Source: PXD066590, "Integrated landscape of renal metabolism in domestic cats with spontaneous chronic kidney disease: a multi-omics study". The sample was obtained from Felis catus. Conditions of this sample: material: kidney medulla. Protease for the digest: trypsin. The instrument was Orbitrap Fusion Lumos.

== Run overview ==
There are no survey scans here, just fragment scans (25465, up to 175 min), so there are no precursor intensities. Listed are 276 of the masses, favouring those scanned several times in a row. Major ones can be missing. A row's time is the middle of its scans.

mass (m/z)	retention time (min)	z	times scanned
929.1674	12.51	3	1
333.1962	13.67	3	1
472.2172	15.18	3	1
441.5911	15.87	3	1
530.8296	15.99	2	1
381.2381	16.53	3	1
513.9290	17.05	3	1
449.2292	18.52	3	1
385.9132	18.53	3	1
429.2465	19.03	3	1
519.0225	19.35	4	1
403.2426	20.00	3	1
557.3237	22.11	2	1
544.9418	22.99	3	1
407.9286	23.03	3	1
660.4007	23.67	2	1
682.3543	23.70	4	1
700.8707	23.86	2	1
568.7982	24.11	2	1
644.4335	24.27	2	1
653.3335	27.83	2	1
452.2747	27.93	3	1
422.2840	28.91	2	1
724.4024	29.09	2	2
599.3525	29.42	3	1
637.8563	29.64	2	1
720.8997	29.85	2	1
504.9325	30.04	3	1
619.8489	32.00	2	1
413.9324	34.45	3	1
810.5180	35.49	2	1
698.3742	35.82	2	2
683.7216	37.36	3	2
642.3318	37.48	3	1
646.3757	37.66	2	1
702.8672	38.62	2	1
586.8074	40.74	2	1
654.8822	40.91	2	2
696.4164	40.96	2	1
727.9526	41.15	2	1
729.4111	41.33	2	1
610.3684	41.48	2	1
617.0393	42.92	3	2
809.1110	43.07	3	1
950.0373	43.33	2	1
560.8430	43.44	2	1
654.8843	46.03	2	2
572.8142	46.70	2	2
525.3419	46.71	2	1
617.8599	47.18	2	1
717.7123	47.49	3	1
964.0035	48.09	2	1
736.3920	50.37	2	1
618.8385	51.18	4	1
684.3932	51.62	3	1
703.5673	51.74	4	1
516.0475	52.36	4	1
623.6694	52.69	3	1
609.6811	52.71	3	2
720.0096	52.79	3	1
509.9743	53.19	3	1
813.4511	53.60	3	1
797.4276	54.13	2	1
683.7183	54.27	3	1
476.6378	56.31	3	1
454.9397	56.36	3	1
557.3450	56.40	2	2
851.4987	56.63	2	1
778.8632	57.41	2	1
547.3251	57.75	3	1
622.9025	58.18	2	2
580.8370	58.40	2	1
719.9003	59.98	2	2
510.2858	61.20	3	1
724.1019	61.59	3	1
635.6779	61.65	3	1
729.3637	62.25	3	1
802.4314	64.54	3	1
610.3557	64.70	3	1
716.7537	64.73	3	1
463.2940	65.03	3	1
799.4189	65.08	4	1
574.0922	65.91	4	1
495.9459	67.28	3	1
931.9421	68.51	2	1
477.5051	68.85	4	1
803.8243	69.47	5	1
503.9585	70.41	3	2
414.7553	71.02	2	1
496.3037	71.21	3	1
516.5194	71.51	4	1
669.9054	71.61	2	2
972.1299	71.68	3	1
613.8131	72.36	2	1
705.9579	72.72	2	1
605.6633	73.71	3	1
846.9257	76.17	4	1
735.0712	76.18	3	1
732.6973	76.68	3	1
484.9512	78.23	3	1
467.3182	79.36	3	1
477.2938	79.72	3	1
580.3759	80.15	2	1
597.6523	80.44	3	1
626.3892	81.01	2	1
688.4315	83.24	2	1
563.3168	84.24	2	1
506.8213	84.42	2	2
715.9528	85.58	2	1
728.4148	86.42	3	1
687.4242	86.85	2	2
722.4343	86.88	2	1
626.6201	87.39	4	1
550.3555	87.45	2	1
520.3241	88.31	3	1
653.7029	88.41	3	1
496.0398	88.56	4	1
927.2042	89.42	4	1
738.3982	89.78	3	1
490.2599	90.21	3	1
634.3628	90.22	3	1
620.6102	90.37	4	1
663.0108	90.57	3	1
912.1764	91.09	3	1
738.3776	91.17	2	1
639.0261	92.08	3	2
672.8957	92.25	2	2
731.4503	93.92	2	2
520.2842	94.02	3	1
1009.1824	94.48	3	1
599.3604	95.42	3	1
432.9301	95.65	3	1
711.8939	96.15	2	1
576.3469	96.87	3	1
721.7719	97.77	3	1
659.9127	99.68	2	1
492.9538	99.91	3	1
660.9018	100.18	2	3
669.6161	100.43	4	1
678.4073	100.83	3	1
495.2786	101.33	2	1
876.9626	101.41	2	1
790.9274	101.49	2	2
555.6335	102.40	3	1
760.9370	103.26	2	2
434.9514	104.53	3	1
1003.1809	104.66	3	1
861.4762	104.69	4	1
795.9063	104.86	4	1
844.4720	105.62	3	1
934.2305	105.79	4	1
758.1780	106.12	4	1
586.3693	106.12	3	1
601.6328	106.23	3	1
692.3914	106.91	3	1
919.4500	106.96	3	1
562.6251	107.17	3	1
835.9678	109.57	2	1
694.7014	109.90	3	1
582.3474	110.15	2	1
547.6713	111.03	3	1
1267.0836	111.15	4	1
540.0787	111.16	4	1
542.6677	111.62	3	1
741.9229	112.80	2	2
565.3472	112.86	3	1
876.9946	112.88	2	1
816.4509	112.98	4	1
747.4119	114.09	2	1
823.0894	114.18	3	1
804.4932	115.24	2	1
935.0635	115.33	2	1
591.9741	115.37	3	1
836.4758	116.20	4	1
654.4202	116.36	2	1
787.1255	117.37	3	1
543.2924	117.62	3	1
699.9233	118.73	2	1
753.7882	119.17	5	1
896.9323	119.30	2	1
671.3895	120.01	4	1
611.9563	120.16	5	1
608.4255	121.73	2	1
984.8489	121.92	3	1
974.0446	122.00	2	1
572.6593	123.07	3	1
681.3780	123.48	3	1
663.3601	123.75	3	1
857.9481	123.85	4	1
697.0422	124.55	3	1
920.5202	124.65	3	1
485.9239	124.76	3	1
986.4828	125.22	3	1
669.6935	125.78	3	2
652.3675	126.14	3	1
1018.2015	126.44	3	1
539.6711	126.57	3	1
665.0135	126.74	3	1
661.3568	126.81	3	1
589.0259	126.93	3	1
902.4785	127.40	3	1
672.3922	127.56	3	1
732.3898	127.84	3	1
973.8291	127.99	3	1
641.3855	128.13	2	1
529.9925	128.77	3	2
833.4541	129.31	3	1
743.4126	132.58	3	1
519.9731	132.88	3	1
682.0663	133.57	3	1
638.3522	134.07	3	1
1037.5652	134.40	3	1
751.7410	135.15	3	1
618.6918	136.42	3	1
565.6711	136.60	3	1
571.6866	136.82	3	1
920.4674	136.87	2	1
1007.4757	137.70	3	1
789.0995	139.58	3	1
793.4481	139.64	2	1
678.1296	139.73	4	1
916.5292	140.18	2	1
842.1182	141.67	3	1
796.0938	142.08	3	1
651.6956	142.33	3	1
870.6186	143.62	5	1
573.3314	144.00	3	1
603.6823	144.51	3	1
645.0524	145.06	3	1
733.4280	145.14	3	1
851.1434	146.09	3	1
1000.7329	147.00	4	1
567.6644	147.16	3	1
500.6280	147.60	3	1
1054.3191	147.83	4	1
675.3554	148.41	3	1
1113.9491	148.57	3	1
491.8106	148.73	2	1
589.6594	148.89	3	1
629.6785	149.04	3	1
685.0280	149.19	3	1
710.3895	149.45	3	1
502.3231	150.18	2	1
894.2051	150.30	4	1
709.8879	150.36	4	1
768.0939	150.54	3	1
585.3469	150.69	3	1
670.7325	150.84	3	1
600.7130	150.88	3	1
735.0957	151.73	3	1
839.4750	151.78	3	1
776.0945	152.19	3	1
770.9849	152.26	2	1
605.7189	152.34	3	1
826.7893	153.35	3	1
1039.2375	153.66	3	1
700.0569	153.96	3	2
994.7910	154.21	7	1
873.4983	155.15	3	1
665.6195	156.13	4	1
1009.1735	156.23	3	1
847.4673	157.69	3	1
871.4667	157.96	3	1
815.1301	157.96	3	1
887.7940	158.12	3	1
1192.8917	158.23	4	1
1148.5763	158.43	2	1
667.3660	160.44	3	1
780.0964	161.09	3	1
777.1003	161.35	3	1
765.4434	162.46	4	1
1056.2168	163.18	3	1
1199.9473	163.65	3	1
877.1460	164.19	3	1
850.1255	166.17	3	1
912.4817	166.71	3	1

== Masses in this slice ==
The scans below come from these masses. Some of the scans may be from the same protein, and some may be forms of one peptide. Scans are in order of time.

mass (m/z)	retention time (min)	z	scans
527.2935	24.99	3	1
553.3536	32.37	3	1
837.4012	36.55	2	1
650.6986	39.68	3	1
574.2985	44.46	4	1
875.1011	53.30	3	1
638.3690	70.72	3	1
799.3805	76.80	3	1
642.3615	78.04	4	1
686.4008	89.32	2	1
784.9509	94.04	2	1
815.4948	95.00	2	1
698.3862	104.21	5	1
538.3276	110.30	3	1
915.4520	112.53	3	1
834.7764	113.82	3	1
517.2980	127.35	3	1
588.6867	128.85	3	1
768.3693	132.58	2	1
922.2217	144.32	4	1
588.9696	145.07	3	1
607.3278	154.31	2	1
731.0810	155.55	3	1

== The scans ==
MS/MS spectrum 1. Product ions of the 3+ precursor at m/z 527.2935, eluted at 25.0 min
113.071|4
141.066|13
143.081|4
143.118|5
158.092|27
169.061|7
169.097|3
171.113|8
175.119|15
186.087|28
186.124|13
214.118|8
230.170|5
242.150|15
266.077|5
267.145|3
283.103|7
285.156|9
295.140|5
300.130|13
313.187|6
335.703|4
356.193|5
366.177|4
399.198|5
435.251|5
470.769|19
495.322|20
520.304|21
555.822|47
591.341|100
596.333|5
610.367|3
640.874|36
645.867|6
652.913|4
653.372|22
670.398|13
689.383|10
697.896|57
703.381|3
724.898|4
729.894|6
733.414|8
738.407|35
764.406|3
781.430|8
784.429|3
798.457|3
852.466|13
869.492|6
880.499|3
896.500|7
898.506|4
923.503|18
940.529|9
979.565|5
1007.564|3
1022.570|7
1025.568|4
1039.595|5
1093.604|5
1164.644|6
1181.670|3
Match: NANVAAVAAQPLRER, probability 99%
From: Apolipoprotein E (NOP53, A0ABI7Y5R7)
Ion assignments:
* 143.08 = int(AA)
* 143.12 = int(VA-CO)
* 158.09 = a2
* 169.06 = b2-NH3
* 171.11 = int(VA)
* 175.12 = y1
* 186.09 = b2
* 186.12 = int(NV-CO)
* 214.12 = int(NV)
* 242.15 = int(VAA)
* 283.10 = b3-NH3
* 285.16 = int(ANV)
* 300.13 = b3
* 313.19 = int(AAVA)
* 335.70 = y5 2+
* 356.19 = int(ANVA)
* 399.20 = b4
* 435.25 = y7 2+
* 470.77 = y8 2+
* 520.30 = y9 2+
* 555.82 = y10 2+
* 591.34 = y11 2+
* 640.87 = y12 2+
* 653.37 = y5-NH3
* 670.40 = y5
* 689.38 = y13-NH3 2+
* 697.90 = y13 2+
* 703.38 = b14 2+
* 724.90 = y14-NH3 2+
* 733.41 = y14 2+
* 764.41 = b9-H2O
* 781.43 = y6-NH3
* 798.46 = y6
* 852.47 = y7-NH3
* 869.49 = y7
* 923.50 = y8-NH3
* 940.53 = y8
* 1022.57 = y9-NH3
* 1039.60 = y9
* 1093.60 = y10-NH3
* 1164.64 = y11-NH3
* 1181.67 = y11

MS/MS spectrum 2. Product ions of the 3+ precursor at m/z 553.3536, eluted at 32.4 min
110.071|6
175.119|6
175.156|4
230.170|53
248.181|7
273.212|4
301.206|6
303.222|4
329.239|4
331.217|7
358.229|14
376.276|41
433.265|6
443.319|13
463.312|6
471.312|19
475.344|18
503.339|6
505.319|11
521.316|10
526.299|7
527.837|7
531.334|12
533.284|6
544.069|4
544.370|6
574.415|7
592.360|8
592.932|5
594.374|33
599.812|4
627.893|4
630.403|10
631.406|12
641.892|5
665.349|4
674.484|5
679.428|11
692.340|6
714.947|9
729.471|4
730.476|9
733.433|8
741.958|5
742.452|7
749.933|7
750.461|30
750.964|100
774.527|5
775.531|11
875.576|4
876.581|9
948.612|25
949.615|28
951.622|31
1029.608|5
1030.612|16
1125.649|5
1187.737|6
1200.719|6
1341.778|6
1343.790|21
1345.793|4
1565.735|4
Match: [TMT6plex]-AGIPK[TMT6plex]EEVK[TMT6plex], probability 99%
From: Acetyl-CoA acetyltransferase, mitochondrial (ACAT1, A0ABI7XE45)
Ion assignments:
* 230.17 = cleaved tag
* 273.21 = a1
* 301.21 = b1
* 358.23 = b2
* 376.28 = y1
* 443.32 = a3
* 463.31 = b5 2+
* 471.31 = b3
* 475.34 = y2
* 527.84 = b6 2+
* 592.36 = b7 2+
* 594.37 = y6 2+
* 641.89 = b8 2+
* 679.43 = y8 2+
* 733.43 = y4
* 1187.74 = y6

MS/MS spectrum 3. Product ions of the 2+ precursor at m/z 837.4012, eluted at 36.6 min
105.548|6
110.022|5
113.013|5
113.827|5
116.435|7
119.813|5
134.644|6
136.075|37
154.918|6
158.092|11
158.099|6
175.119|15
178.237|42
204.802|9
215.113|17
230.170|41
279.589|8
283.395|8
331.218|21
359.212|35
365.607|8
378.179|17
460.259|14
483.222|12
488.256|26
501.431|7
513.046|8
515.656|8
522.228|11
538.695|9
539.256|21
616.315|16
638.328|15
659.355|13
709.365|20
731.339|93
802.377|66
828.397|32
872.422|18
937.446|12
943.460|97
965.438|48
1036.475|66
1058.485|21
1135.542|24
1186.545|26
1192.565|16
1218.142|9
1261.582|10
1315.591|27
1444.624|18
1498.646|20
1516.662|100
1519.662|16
Match: [TMT6plex]-EEQDAYAVGSYGR, probability 99%
From: Acetyl-CoA acetyltransferase, mitochondrial (ACAT1, A0ABI7XE45)
Ion assignments:
* 136.08 = imm(Y)
* 158.09 = y1-NH3
* 175.12 = y1
* 215.11 = y2-NH3
* 230.17 = cleaved tag
* 331.22 = a1
* 359.21 = b1
* 378.18 = y3-NH3
* 460.26 = a2
* 488.26 = b2
* 522.23 = y5-NH3
* 539.26 = y5
* 616.32 = b3
* 638.33 = y6
* 709.37 = y7
* 731.34 = b4
* 802.38 = b5
* 828.40 = precursor-H2O 2+
* 872.42 = y8
* 937.45 = a6
* 943.46 = y9
* 965.44 = b6
* 1036.48 = b7
* 1058.49 = y10
* 1135.54 = b8
* 1186.55 = y11
* 1192.57 = b9
* 1261.58 = b10-H2O
* 1315.59 = y12

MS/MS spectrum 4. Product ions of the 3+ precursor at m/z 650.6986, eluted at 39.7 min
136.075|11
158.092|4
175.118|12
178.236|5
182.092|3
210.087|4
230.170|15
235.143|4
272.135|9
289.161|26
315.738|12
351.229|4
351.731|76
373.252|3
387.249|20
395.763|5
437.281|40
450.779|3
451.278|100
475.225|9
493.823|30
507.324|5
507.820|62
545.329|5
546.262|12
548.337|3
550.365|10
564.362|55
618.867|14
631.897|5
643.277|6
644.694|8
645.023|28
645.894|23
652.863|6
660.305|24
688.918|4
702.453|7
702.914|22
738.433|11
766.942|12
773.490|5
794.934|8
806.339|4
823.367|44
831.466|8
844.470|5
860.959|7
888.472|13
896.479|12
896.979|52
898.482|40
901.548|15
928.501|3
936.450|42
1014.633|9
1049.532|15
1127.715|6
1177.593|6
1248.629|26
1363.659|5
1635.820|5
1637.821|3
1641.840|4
Match: [TMT6plex]-K[TMT6plex]DAQILYNAGENR, probability 99%
From: Annexin (ANXA3, A0ABI7ZDA7)
Ion assignments:
* 136.08 = imm(Y)
* 158.09 = y1-NH3
* 175.12 = y1
* 230.17 = cleaved tag
* 272.14 = y2-NH3
* 289.16 = y2
* 351.73 = b2 2+
* 387.25 = b3 2+
* 451.28 = b4 2+
* 475.23 = y4
* 507.82 = b5 2+
* 546.26 = y5
* 564.36 = b6 2+
* 643.28 = y6-NH3
* 644.69 = precursor-H2O 3+
* 645.02 = precursor-NH3 3+
* 645.89 = b7 2+
* 660.31 = y6
* 702.45 = b2
* 702.91 = b8 2+
* 738.43 = b9 2+
* 766.94 = b10 2+
* 773.49 = b3
* 806.34 = y7-NH3
* 823.37 = y7
* 831.47 = b11 2+
* 901.55 = b4
* 936.45 = y8
* 1014.63 = b5
* 1049.53 = y9
* 1127.72 = b6
* 1177.59 = y10
* 1248.63 = y11
* 1363.66 = y12

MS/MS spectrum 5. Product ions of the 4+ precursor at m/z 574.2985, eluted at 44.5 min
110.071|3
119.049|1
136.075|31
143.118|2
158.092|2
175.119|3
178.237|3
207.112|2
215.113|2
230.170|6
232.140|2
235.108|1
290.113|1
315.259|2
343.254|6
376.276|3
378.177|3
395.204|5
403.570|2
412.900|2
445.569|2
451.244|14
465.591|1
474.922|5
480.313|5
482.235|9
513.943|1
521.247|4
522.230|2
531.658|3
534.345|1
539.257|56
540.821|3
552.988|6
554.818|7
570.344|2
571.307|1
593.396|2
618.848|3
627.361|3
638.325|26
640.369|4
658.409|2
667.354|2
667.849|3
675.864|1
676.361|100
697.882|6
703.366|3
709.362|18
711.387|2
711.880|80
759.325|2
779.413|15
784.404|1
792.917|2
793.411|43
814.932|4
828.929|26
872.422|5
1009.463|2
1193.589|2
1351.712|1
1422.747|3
Relative to scan 3, this peptide measures about 620.38 Da heavier. Shared peaks include scan 3's y1, y5, y6, y7 and y8. Moved by the same mass: that scan's b4 to 1351.71 (b9 here), b5 to 1422.75 (b10 here).
Match: [TMT6plex]-LHITREEQDAYAVGSYGR, probability 99%
From: Acetyl-CoA acetyltransferase, mitochondrial (ACAT1, A0ABI7XE45)
Ion assignments:
* 110.07 = imm(H)
* 136.08 = imm(Y)
* 158.09 = y1-NH3
* 175.12 = y1
* 207.11 = int(AY-CO)
* 215.11 = y2-NH3
* 230.17 = cleaved tag
* 232.14 = y2
* 235.11 = int(AY)
* 315.26 = a1
* 343.25 = b1
* 378.18 = y3-NH3
* 395.20 = y3
* 412.90 = b8 3+
* 451.24 = b9 3+
* 474.92 = b10 3+
* 480.31 = b2
* 482.24 = y4
* 521.25 = y5-H2O
* 522.23 = y5-NH3
* 539.26 = y5
* 554.82 = b7 2+
* 593.40 = b3
* 618.85 = b8 2+
* 638.33 = y6
* 667.35 = b9-H2O 2+
* 667.85 = b9-NH3 2+
* 676.36 = b9 2+
* 703.37 = b10-NH3 2+
* 709.36 = y7
* 711.88 = b10 2+
* 784.40 = b11-H2O 2+
* 793.41 = b11 2+
* 828.93 = b12 2+
* 872.42 = y8
* 1351.71 = b9
* 1422.75 = b10

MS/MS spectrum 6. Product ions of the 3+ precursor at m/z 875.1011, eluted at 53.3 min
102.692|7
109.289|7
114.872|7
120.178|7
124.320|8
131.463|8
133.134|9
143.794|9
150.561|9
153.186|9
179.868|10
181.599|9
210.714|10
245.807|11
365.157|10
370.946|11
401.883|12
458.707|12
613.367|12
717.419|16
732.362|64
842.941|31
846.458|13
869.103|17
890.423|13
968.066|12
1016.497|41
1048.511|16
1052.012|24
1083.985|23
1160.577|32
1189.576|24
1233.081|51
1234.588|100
Match: VK[TMT6plex]MEEQADQMRQQAEAFQAR, probability 90%
From: Apolipoprotein E (NOP53, A0ABI7Y5R7)
Ion assignments:
* 717.42 = b4
* 732.36 = y12 2+
* 846.46 = b5
* 869.10 = precursor-H2O 3+
* 1016.50 = b15 2+
* 1048.51 = y9
* 1052.01 = b16 2+
* 1083.99 = y18 2+
* 1160.58 = b8
* 1189.58 = b18 2+

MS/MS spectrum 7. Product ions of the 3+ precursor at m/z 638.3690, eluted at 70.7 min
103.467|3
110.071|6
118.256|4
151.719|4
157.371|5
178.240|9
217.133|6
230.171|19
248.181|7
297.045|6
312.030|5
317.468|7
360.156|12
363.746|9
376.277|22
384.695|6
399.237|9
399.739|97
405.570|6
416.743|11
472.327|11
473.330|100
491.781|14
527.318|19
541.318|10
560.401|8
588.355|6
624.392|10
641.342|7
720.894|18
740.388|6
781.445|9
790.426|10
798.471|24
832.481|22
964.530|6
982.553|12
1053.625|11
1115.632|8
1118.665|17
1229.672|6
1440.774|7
Match: [TMT6plex]-SRPIDPSVPFDPK[TMT6plex], probability 99%
From: NADPH:adrenodoxin oxidoreductase, mitochondrial (FDXR, A0ABI8AL56)
Ion assignments:
* 230.17 = cleaved tag
* 360.16 = int(PFD)
* 376.28 = y1
* 399.74 = b5 2+
* 416.74 = y5 2+
* 473.33 = y2
* 491.78 = b7 2+
* 541.32 = b8 2+
* 588.36 = y3
* 720.89 = b11 2+
* 781.45 = b5-NH3
* 798.47 = b5
* 832.48 = y5
* 982.55 = b7
* 1115.63 = y8
* 1440.77 = b11

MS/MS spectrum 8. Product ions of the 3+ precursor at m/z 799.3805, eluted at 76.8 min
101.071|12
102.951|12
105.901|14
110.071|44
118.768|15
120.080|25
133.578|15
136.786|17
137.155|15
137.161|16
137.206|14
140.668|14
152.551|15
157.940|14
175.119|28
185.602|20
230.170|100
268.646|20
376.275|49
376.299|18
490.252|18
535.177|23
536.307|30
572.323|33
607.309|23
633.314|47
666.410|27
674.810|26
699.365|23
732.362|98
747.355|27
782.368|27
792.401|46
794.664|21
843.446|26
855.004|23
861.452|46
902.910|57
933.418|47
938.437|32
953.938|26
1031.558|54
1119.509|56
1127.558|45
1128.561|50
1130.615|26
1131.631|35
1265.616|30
Against scan 6, the neutral mass is about 227.16 Da lighter. Shared peaks include scan 6's y12 2+. Moved by the same mass, divided by the ion's charge: scan 6's b4 to 490.25 (b2 here), b8 to 933.42 (b6 here), b15 2+ to 902.91 (b13 2+ here), b16 2+ to 938.44 (b14 2+ here).
Match: [TMT6plex]-MEEQADQMRQQAEAFQAR, probability 90%
From: Apolipoprotein E (NOP53, A0ABI7Y5R7)
Ion assignments:
* 101.07 = imm(Q)
* 120.08 = imm(F)
* 175.12 = y1
* 230.17 = cleaved tag
* 490.25 = b2
* 674.81 = b9 2+
* 732.36 = y12 2+
* 747.36 = b4
* 792.40 = y7
* 902.91 = b13 2+
* 933.42 = b6
* 938.44 = b14 2+
* 953.94 = y16 2+

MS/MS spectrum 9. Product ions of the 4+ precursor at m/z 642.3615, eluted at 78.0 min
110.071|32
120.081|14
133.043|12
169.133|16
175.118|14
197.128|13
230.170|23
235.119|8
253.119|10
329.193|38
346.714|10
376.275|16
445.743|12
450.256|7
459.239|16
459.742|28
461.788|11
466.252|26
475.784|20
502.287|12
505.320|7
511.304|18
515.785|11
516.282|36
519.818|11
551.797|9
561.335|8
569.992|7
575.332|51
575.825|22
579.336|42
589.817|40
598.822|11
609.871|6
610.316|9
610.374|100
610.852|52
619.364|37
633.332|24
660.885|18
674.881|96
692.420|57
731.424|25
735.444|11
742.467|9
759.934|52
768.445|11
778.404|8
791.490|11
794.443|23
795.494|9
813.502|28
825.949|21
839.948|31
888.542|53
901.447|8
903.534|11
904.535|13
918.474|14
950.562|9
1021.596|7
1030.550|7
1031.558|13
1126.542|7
Match: [TMT6plex]-VLQATAHAQAQLGC[Carbamidomethyl]PVIIHPGR, probability 99%
From: N-acetyltaurine hydrolase (PTER, A0ABI7YS32)
Ion assignments:
* 110.07 = imm(H)
* 133.04 = imm(C(cam))
* 169.13 = int(PV-CO)
* 175.12 = y1
* 197.13 = int(PV)
* 230.17 = cleaved tag
* 235.12 = int(HP)
* 329.19 = y3
* 346.71 = y6 2+
* 466.25 = y4
* 475.78 = b7 2+
* 511.30 = b8 2+
* 575.33 = b9 2+
* 579.34 = y5
* 610.85 = b10 2+
* 674.88 = b11 2+
* 692.42 = y6
* 731.42 = b12 2+
* 742.47 = b5
* 759.93 = b13 2+
* 791.49 = y7
* 795.49 = b6-H2O
* 813.50 = b6
* 839.95 = b14 2+
* 888.54 = y8
* 950.56 = b7
* 1021.60 = b8

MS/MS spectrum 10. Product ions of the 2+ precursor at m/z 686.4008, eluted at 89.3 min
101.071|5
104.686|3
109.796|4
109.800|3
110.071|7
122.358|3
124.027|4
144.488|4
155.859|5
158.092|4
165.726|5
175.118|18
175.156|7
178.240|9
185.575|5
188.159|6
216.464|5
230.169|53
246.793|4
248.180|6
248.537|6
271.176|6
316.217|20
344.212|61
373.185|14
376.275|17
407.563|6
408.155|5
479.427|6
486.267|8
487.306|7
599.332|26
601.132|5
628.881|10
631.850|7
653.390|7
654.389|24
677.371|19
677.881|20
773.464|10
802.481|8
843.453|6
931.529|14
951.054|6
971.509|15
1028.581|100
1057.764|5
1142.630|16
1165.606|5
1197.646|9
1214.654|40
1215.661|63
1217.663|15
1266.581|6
Match: [TMT6plex]-NPSAPFQIIR, probability 99%
From: N-acetyltaurine hydrolase (PTER, A0ABI7YS32)
Ion assignments:
* 101.07 = imm(Q)
* 158.09 = y1-NH3
* 175.12 = y1
* 230.17 = cleaved tag
* 271.18 = y2-NH3
* 316.22 = a1
* 344.21 = b1
* 373.19 = int(PFQ)
* 486.27 = int(PFQI)
* 599.33 = b4
* 677.88 = precursor-NH3 2+
* 773.46 = y6
* 843.45 = b6
* 931.53 = y8
* 971.51 = b7
* 1028.58 = y9

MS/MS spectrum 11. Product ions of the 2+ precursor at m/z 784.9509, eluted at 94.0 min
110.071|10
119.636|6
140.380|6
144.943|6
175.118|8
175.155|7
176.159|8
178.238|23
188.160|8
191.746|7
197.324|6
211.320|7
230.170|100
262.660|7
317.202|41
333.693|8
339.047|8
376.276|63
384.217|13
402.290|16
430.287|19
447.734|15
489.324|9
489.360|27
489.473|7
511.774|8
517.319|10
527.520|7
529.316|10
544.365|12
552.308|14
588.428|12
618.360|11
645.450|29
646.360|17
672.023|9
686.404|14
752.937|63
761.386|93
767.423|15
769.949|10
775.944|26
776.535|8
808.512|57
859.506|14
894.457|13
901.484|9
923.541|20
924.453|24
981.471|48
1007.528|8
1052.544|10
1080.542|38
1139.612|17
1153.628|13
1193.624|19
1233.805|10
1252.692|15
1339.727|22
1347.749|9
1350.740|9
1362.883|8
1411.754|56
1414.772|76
Match: [TMT6plex]-SLSEDYGVLK[TMT6plex], probability 99%
From: Peroxiredoxin-2 (PRDX2, A0ABI8ARQ5)
Ion assignments:
* 230.17 = cleaved tag
* 317.20 = b1
* 376.28 = y1
* 402.29 = a2
* 430.29 = b2
* 489.32 = a3
* 489.36 = y2
* 517.32 = b3
* 588.43 = y3
* 645.45 = y4
* 646.36 = b4
* 761.39 = b5
* 775.94 = precursor-H2O 2+
* 808.51 = y5
* 923.54 = y6
* 924.45 = b6
* 981.47 = b7
* 1052.54 = a8
* 1080.54 = b8
* 1139.61 = y8
* 1193.62 = b9
* 1252.69 = y9

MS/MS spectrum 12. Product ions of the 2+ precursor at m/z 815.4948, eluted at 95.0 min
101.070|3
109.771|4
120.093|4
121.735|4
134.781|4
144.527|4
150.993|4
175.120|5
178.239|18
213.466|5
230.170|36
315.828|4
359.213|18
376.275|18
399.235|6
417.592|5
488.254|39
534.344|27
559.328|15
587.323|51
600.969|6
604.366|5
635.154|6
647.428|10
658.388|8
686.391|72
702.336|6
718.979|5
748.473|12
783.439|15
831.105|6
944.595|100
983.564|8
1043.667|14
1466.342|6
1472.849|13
Match: [TMT6plex]-EEVVPVTISAK[TMT6plex], probability 99%
From: Acetyl-CoA acetyltransferase, mitochondrial (ACAT1, A0ABI7XE45)
Ion assignments:
* 230.17 = cleaved tag
* 359.21 = b1
* 376.28 = y1
* 488.25 = b2
* 534.34 = y3
* 559.33 = a3
* 587.32 = b3
* 647.43 = y4
* 686.39 = b4
* 748.47 = y5
* 783.44 = b5
* 944.60 = y7
* 983.56 = b7
* 1043.67 = y8

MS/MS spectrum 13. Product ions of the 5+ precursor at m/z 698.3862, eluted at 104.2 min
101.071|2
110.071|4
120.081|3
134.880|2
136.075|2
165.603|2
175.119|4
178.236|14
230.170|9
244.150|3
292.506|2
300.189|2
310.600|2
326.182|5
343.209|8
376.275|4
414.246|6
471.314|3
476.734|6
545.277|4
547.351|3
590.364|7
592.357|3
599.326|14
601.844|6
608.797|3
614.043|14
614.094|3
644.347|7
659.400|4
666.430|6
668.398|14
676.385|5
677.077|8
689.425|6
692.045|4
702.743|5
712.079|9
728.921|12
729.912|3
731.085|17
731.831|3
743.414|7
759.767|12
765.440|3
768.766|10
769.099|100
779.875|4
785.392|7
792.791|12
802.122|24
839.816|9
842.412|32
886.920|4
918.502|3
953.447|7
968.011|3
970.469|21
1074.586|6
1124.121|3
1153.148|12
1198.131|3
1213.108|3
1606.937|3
Match: [TMT6plex]-AGIPK[TMT6plex]EEVK[TMT6plex]EAYMGNVLQGGEGQAPAR isolated at M+1, probability 99%
From: Acetyl-CoA acetyltransferase, mitochondrial (ACAT1, A0ABI7XE45)
Ion assignments:
* 101.07 = imm(Q)
* 136.08 = imm(Y)
* 175.12 = y1
* 230.17 = cleaved tag
* 326.18 = y3-NH3
* 343.21 = y3
* 414.25 = y4
* 471.31 = b3
* 476.73 = y10-H2O 2+
* 547.35 = b9 3+
* 590.36 = b10 3+
* 592.36 = b7 2+
* 599.33 = y6
* 614.04 = b11 3+
* 668.40 = b12 3+
* 712.08 = b13 3+
* 731.09 = b14 3+
* 769.10 = b15 3+
* 785.39 = y8
* 802.12 = b16 3+
* 839.82 = b17 3+
* 842.41 = y9
* 953.45 = y10-NH3
* 970.47 = y10
* 1153.15 = b15 2+

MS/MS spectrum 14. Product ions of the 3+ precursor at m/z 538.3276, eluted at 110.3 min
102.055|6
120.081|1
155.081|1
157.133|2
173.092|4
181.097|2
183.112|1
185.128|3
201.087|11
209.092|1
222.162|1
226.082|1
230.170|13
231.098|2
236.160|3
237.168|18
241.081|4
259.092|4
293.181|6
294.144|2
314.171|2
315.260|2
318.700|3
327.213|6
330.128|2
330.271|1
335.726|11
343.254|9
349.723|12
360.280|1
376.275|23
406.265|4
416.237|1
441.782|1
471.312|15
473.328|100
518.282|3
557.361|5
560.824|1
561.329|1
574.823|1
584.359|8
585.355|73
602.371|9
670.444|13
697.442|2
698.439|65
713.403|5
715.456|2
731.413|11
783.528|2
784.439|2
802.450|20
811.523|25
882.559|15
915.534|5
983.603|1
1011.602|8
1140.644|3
Match: [TMT6plex]-IQNILAEEPK[TMT6plex], probability 99%
From: Paraoxonase (PON1, A0ABI7WBS0)
Ion assignments:
* 102.06 = imm(E)
* 157.13 = int(LA-CO)
* 173.09 = int(AE-CO)
* 185.13 = int(LA)
* 201.09 = int(AE)
* 230.17 = cleaved tag
* 231.10 = int(EE-CO)
* 237.17 = y2 2+
* 241.08 = int(EE-H2O)
* 259.09 = int(EE)
* 314.17 = int(LAE)
* 315.26 = a1
* 330.13 = int(AEE)
* 343.25 = b1
* 376.28 = y1
* 471.31 = b2
* 473.33 = y2
* 557.36 = a3
* 584.36 = y3-H2O
* 585.36 = b3
* 602.37 = y3
* 670.44 = a4
* 698.44 = b4
* 713.40 = y4-H2O
* 731.41 = y4
* 783.53 = a5
* 784.44 = y5-H2O
* 802.45 = y5
* 811.52 = b5
* 882.56 = b6
* 915.53 = y6
* 983.60 = a7
* 1011.60 = b7
* 1140.64 = b8

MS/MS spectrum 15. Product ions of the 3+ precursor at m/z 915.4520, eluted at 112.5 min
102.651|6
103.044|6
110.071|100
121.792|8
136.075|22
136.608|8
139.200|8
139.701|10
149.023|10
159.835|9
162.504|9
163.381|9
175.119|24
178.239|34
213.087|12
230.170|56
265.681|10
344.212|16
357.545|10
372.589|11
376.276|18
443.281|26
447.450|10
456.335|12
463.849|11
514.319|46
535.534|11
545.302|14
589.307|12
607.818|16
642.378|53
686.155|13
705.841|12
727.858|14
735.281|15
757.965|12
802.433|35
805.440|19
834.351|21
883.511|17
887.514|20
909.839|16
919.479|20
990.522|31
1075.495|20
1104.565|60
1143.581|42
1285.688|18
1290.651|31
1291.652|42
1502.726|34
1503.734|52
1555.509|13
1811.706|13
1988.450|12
Match: no reliable match
Seems to contain ions of: [TMT6plex]-NVAQYNANHPDFPMQIEQLER (3+, m/z 915.12): y1 175.12, b2 443.28, b3 514.32, y4 545.30, b4 642.38, b5 805.44, b6 919.48, b7 990.52, b8 1104.57, y9 1143.58, y10 1290.65, y12 1502.73

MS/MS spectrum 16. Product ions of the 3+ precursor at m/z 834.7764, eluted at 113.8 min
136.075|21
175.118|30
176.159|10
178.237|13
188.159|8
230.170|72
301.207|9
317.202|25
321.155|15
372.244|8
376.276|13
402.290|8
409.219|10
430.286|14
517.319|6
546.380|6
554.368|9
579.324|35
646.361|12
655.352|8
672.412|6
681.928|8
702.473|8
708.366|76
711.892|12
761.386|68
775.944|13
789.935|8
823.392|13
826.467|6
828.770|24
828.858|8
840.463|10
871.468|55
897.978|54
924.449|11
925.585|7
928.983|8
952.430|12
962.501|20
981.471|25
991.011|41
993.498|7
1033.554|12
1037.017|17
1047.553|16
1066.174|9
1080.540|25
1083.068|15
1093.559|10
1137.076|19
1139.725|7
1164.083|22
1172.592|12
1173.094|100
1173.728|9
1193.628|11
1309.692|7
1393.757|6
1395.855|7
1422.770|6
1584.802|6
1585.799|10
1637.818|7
Compared with scan 11, the neutral mass is about 933.42 Da heavier. Recurring here: scan 11's b2, b3, b4, b5, b6, b7, b8 and b9. Moved by the same mass: that scan's y1 to 1309.69 (y9 here), y2 to 1422.77 (y10 here).
Match: [TMT6plex]-SLSEDYGVLK[TMT6plex]EDEGIAYR, probability 99%
From: Peroxiredoxin-2 (PRDX2, A0ABI8ARQ5)
Ion assignments:
* 136.08 = imm(Y)
* 175.12 = y1
* 230.17 = cleaved tag
* 317.20 = b1
* 321.16 = y2-NH3
* 402.29 = a2
* 409.22 = y3
* 430.29 = b2
* 517.32 = b3
* 579.32 = y5
* 646.36 = b4
* 655.35 = y9 2+
* 708.37 = y6
* 711.89 = y10 2+
* 761.39 = b5
* 775.94 = b10 2+
* 789.94 = y12 2+
* 823.39 = y7
* 828.77 = precursor-H2O 3+
* 840.46 = b11 2+
* 871.47 = y13 2+
* 897.98 = b12 2+
* 924.45 = b6
* 928.98 = y14 2+
* 952.43 = y8
* 962.50 = b13 2+
* 981.47 = b7
* 991.01 = b14 2+
* 993.50 = y15 2+
* 1037.02 = y16 2+
* 1047.55 = b15 2+
* 1080.54 = b8
* 1083.07 = b16 2+
* 1093.56 = y17 2+
* 1193.63 = b9
* 1309.69 = y9
* 1422.77 = y10

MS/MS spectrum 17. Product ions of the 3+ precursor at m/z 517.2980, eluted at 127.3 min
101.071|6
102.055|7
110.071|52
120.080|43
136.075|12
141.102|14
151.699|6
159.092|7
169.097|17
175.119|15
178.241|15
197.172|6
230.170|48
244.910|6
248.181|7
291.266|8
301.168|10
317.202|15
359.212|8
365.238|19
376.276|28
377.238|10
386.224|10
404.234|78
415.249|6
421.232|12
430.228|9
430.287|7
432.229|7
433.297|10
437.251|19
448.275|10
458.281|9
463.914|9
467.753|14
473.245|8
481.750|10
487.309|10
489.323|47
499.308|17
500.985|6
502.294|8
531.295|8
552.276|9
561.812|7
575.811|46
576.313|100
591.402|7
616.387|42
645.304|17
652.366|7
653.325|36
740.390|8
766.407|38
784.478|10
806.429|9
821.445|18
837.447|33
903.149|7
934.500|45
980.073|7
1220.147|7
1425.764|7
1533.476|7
Match: [TMT6plex]-SSLVPALTDYVR, probability 99%
From: CutA divalent cation tolerance homolog (CUTA, A0ABI8AFD8)
Ion assignments:
* 136.08 = imm(Y)
* 175.12 = y1
* 230.17 = cleaved tag
* 317.20 = b1
* 386.22 = b2-H2O
* 404.23 = b2
* 437.25 = y3
* 467.75 = y8 2+
* 489.32 = a3
* 499.31 = b3-H2O
* 552.28 = y4
* 616.39 = b4
* 653.33 = y5
* 766.41 = y6
* 784.48 = b6
* 837.45 = y7
* 934.50 = y8

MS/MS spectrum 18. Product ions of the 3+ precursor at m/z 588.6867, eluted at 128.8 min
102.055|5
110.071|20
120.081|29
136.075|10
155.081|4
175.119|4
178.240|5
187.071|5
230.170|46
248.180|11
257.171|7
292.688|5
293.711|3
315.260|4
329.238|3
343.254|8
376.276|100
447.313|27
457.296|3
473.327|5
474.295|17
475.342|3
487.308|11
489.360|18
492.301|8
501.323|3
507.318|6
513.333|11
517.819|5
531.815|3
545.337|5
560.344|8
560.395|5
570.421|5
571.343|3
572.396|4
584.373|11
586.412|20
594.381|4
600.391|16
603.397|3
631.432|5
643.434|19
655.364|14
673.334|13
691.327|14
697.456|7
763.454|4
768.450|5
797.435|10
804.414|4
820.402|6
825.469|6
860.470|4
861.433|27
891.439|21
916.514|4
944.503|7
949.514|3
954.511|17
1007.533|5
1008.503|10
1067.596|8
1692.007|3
Match: [TMT6plex]-YVYIGELLAHK[TMT6plex], probability 99%
From: Paraoxonase (PON1, A0ABI7WBS0)
Ion assignments:
* 102.06 = imm(E)
* 110.07 = imm(H)
* 136.08 = imm(Y)
* 230.17 = cleaved tag
* 257.17 = y2 2+
* 292.69 = y3 2+
* 376.28 = y1
* 474.30 = b2-H2O
* 492.30 = b2
* 513.33 = y2
* 584.37 = y3
* 655.36 = b3
* 697.46 = y4
* 768.45 = b4
* 825.47 = b5
* 954.51 = b6
* 1067.60 = b7
Likely co-fragmented peptide: [TMT6plex]-EQADFAIEALAK[TMT6plex] (3+, m/z 588.67): y2 447.31, y3 560.40, y4 631.43, b4 673.33, b5 820.40, b6 891.44

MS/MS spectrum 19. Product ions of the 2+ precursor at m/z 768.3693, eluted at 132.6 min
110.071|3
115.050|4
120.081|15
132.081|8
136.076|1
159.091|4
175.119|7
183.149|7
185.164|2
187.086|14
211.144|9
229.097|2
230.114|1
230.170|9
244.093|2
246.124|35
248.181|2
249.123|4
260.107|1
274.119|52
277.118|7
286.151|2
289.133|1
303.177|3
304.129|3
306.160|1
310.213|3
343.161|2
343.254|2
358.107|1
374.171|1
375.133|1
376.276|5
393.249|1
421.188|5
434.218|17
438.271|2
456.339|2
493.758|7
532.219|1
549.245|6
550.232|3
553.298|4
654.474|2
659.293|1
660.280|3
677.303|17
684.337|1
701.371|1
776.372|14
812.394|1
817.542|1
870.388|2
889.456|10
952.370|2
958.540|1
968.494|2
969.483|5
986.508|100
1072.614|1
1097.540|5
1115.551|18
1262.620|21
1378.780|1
Match: SWFEPLVQDMQR, probability 99%
From: Apolipoprotein E (NOP53, A0ABI7Y5R7)
Ion assignments:
* 120.08 = imm(F)
* 159.09 = imm(W)
* 175.12 = y1
* 183.15 = int(PL-CO)
* 211.14 = int(PL)
* 244.09 = int(QD)
* 246.12 = a2
* 249.12 = int(FE-CO)
* 260.11 = int(MQ)
* 274.12 = b2
* 277.12 = int(FE)
* 286.15 = y2-NH3
* 303.18 = y2
* 310.21 = int(PLV)
* 343.16 = int(VQD)
* 374.17 = int(FEP)
* 375.13 = int(QDM)
* 421.19 = b3
* 434.22 = y3
* 438.27 = int(PLVQ)
* 493.76 = y8 2+
* 532.22 = b4-H2O
* 549.25 = y4
* 550.23 = b4
* 553.30 = int(PLVQD)
* 659.29 = y5-H2O
* 660.28 = y5-NH3
* 677.30 = y5
* 684.34 = int(PLVQDM)
* 776.37 = y6
* 889.46 = y7
* 968.49 = y8-H2O
* 969.48 = b8-H2O
* 986.51 = y8
* 1097.54 = y9-H2O
* 1115.55 = y9
* 1262.62 = y10

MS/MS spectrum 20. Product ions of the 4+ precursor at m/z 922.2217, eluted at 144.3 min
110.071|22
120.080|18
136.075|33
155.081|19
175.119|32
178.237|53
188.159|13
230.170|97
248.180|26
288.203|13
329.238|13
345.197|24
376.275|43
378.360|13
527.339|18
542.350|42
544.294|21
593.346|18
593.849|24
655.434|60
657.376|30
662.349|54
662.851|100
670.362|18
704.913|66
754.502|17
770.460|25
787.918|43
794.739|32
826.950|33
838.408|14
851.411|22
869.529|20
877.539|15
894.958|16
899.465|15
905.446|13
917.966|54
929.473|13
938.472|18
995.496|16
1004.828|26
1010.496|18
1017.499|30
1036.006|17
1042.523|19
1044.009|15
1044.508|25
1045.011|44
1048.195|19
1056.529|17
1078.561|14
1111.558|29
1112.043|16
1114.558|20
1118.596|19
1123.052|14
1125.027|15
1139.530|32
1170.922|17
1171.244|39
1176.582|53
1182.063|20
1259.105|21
Match: [TMT6plex]-DAQILYNAGENRWGTDEDK[TMT6plex]FTEILC[Carbamidomethyl]LR, probability 99%
From: Annexin (ANXA3, A0ABI7ZDA7)
Ion assignments:
* 120.08 = imm(F)
* 136.08 = imm(Y)
* 175.12 = y1
* 230.17 = cleaved tag
* 288.20 = y2
* 345.20 = b1
* 544.29 = b3
* 657.38 = b4
* 704.91 = y9 2+
* 770.46 = b5
* 787.92 = b12 2+
* 794.74 = y17 3+
* 826.95 = y11 2+
* 917.97 = precursor-NH3 4+
* 1004.83 = b22 3+
* 1010.50 = y23 3+
* 1017.50 = b16 2+
* 1042.52 = b23 3+
* 1048.20 = y24 3+
* 1056.53 = y15 2+
* 1114.56 = y26 3+
* 1118.60 = b8
* 1139.53 = b18 2+
* 1171.24 = b26 3+

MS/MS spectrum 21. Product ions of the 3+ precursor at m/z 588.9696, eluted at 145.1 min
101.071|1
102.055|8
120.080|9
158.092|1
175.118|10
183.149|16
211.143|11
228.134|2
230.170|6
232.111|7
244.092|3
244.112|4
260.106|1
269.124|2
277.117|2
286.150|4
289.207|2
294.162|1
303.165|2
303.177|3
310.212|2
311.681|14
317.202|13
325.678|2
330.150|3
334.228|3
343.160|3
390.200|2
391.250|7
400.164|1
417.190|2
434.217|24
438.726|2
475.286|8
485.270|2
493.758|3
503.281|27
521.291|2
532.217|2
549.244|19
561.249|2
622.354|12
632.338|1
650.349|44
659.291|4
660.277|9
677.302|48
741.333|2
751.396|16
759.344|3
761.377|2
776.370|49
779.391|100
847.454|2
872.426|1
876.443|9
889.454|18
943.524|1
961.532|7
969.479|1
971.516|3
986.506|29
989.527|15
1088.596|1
Compared with scan 19, the neutral mass is about 229.16 Da heavier. Shared peaks include scan 19's y2, y3, y4, y5, y6, y7, y8 and y8 2+. Moved by the same mass: scan 19's b2 to 503.28, b3 to 650.35, b4 to 779.39.
Match: [TMT6plex]-SWFEPLVQDMQR, probability 99%
From: Apolipoprotein E (NOP53, A0ABI7Y5R7)
Ion assignments:
* 101.07 = imm(Q)
* 102.06 = imm(E)
* 120.08 = imm(F)
* 158.09 = y1-NH3
* 175.12 = y1
* 183.15 = int(PL-CO)
* 211.14 = int(PL)
* 228.13 = int(VQ)
* 230.17 = cleaved tag
* 232.11 = int(MQ-CO)
* 244.09 = int(QD)
* 260.11 = int(MQ)
* 277.12 = int(FE)
* 286.15 = y2-NH3
* 289.21 = a1
* 303.18 = y2
* 310.21 = int(PLV)
* 317.20 = b1
* 330.15 = y5-H2O 2+
* 343.16 = int(VQD)
* 417.19 = y3-NH3
* 434.22 = y3
* 475.29 = a2
* 485.27 = b2-H2O
* 493.76 = y8 2+
* 503.28 = b2
* 532.22 = y4-NH3
* 549.24 = y4
* 622.35 = a3
* 632.34 = b3-H2O
* 650.35 = b3
* 659.29 = y5-H2O
* 660.28 = y5-NH3
* 677.30 = y5
* 751.40 = a4
* 759.34 = y6-NH3
* 761.38 = b4-H2O
* 776.37 = y6
* 779.39 = b4
* 872.43 = y7-NH3
* 876.44 = b5
* 889.45 = y7
* 961.53 = a6
* 969.48 = y8-NH3
* 971.52 = b6-H2O
* 986.51 = y8
* 989.53 = b6
* 1088.60 = b7

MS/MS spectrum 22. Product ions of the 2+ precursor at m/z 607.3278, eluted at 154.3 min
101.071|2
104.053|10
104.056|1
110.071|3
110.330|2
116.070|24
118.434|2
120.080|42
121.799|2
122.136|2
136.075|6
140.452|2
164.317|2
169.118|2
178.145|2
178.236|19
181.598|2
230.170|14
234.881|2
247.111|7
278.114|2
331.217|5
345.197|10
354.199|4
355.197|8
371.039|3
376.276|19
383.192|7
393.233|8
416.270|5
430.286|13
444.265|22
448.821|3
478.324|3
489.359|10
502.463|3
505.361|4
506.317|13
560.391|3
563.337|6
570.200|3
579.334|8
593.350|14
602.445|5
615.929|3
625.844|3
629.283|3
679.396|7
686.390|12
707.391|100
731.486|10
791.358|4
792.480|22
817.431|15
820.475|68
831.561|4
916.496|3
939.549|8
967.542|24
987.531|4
Match: [TMT6plex]-TVYNIFMP, probability 99%
From: glutathione transferase (GSTA4, A0ABI7YEF1)
Ion assignments:
* 104.05 = imm(M)
* 116.07 = y1
* 120.08 = imm(F)
* 136.08 = imm(Y)
* 230.17 = cleaved tag
* 247.11 = y2
* 278.11 = int(YN)
* 331.22 = b1
* 430.29 = b2
* 593.35 = b3
* 679.40 = a4
* 707.39 = b4
* 792.48 = a5
* 820.48 = b5
* 939.55 = a6
* 967.54 = b6

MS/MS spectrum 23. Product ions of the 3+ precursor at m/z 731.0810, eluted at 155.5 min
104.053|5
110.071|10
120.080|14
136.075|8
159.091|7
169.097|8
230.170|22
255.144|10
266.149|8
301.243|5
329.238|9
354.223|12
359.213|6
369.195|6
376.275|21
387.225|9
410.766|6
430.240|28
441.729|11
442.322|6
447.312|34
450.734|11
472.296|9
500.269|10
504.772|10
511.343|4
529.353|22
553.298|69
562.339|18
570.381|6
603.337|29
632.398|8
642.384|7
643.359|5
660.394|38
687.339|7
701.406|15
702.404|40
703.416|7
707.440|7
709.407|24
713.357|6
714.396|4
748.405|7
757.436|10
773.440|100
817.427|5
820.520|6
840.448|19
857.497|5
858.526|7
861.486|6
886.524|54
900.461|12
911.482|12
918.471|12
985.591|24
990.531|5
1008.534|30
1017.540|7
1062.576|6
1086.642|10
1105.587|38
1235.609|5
Match: [TMT6plex]-ELMVALVTPPAMFDAK[TMT6plex], probability 99%
From: Annexin (ANXA3, A0ABI7ZDA7)
Ion assignments:
* 104.05 = imm(M)
* 120.08 = imm(F)
* 169.10 = int(PA)
* 230.17 = cleaved tag
* 266.15 = int(PPA)
* 359.21 = b1
* 376.28 = y1
* 447.31 = y2
* 472.30 = b2
* 504.77 = y7 2+
* 553.30 = y8 2+
* 562.34 = y3
* 603.34 = b3
* 702.40 = b4
* 709.41 = y4
* 773.44 = b5
* 840.45 = y5
* 858.53 = a6
* 886.52 = b6
* 911.48 = y6
* 985.59 = b7
* 990.53 = y7-H2O
* 1008.53 = y7
* 1086.64 = b8
* 1105.59 = y8

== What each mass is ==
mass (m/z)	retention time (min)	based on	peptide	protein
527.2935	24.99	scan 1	NANVAAVAAQPLRER	NOP53
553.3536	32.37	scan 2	[TMT6plex]-AGIPK[TMT6plex]EEVK[TMT6plex]	ACAT1
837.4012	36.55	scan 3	[TMT6plex]-EEQDAYAVGSYGR	ACAT1
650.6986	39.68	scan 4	[TMT6plex]-K[TMT6plex]DAQILYNAGENR	ANXA3
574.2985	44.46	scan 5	[TMT6plex]-LHITREEQDAYAVGSYGR	ACAT1
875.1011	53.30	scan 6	VK[TMT6plex]MEEQADQMRQQAEAFQAR	NOP53
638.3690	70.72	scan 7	[TMT6plex]-SRPIDPSVPFDPK[TMT6plex]	FDXR
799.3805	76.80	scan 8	[TMT6plex]-MEEQADQMRQQAEAFQAR	NOP53
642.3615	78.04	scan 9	[TMT6plex]-VLQATAHAQAQLGC[Carbamidomethyl]PVIIHPGR	PTER
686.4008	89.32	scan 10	[TMT6plex]-NPSAPFQIIR	PTER
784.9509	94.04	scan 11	[TMT6plex]-SLSEDYGVLK[TMT6plex]	PRDX2
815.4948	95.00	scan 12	[TMT6plex]-EEVVPVTISAK[TMT6plex]	ACAT1
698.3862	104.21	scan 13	[TMT6plex]-AGIPK[TMT6plex]EEVK[TMT6plex]EAYMGNVLQGGEGQAPAR isolated at M+1	ACAT1
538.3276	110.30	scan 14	[TMT6plex]-IQNILAEEPK[TMT6plex]	PON1
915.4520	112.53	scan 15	unknown	-
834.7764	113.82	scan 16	[TMT6plex]-SLSEDYGVLK[TMT6plex]EDEGIAYR	PRDX2
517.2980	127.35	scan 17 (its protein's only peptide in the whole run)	[TMT6plex]-SSLVPALTDYVR	CUTA (rests on one peptide)
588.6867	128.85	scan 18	[TMT6plex]-YVYIGELLAHK[TMT6plex]	PON1
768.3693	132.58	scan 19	SWFEPLVQDMQR	NOP53
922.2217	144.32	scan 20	[TMT6plex]-DAQILYNAGENRWGTDEDK[TMT6plex]FTEILC[Carbamidomethyl]LR	ANXA3
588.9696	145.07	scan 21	[TMT6plex]-SWFEPLVQDMQR	NOP53
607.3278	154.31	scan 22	[TMT6plex]-TVYNIFMP	GSTA4
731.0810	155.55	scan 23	[TMT6plex]-ELMVALVTPPAMFDAK[TMT6plex]	ANXA3

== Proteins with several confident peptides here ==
- Scans 1, 6, 8, 19 and 21: 4 peptides of Apolipoprotein E (NOP53, A0ABI7Y5R7). These scans cover residues 423-437, 461-480 and 483-494 of its 519 residues.
- Scans 2, 3, 5, 12 and 13: 5 peptides of Acetyl-CoA acetyltransferase, mitochondrial (ACAT1, A0ABI7XE45). These scans cover residues 79-105, 204-221 and 233-243 of its 427 residues.
- Scans 4, 20 and 23: 3 peptides of Annexin (ANXA3, A0ABI7ZDA7). These scans cover residues 82-97 and 177-204 of its 336 residues.
- Scans 9 and 10: 2 peptides of N-acetyltaurine hydrolase (PTER, A0ABI7YS32). These scans cover residues 198-229 of its 364 residues.
- Scans 11 and 16: 2 peptides of Peroxiredoxin-2 (PRDX2, A0ABI8ARQ5). These scans cover residues 110-127 of its 198 residues.
- Scans 14 and 18: 2 peptides of Paraoxonase (PON1, A0ABI7WBS0). These scans cover residues 234-244 and 307-316 of its 333 residues.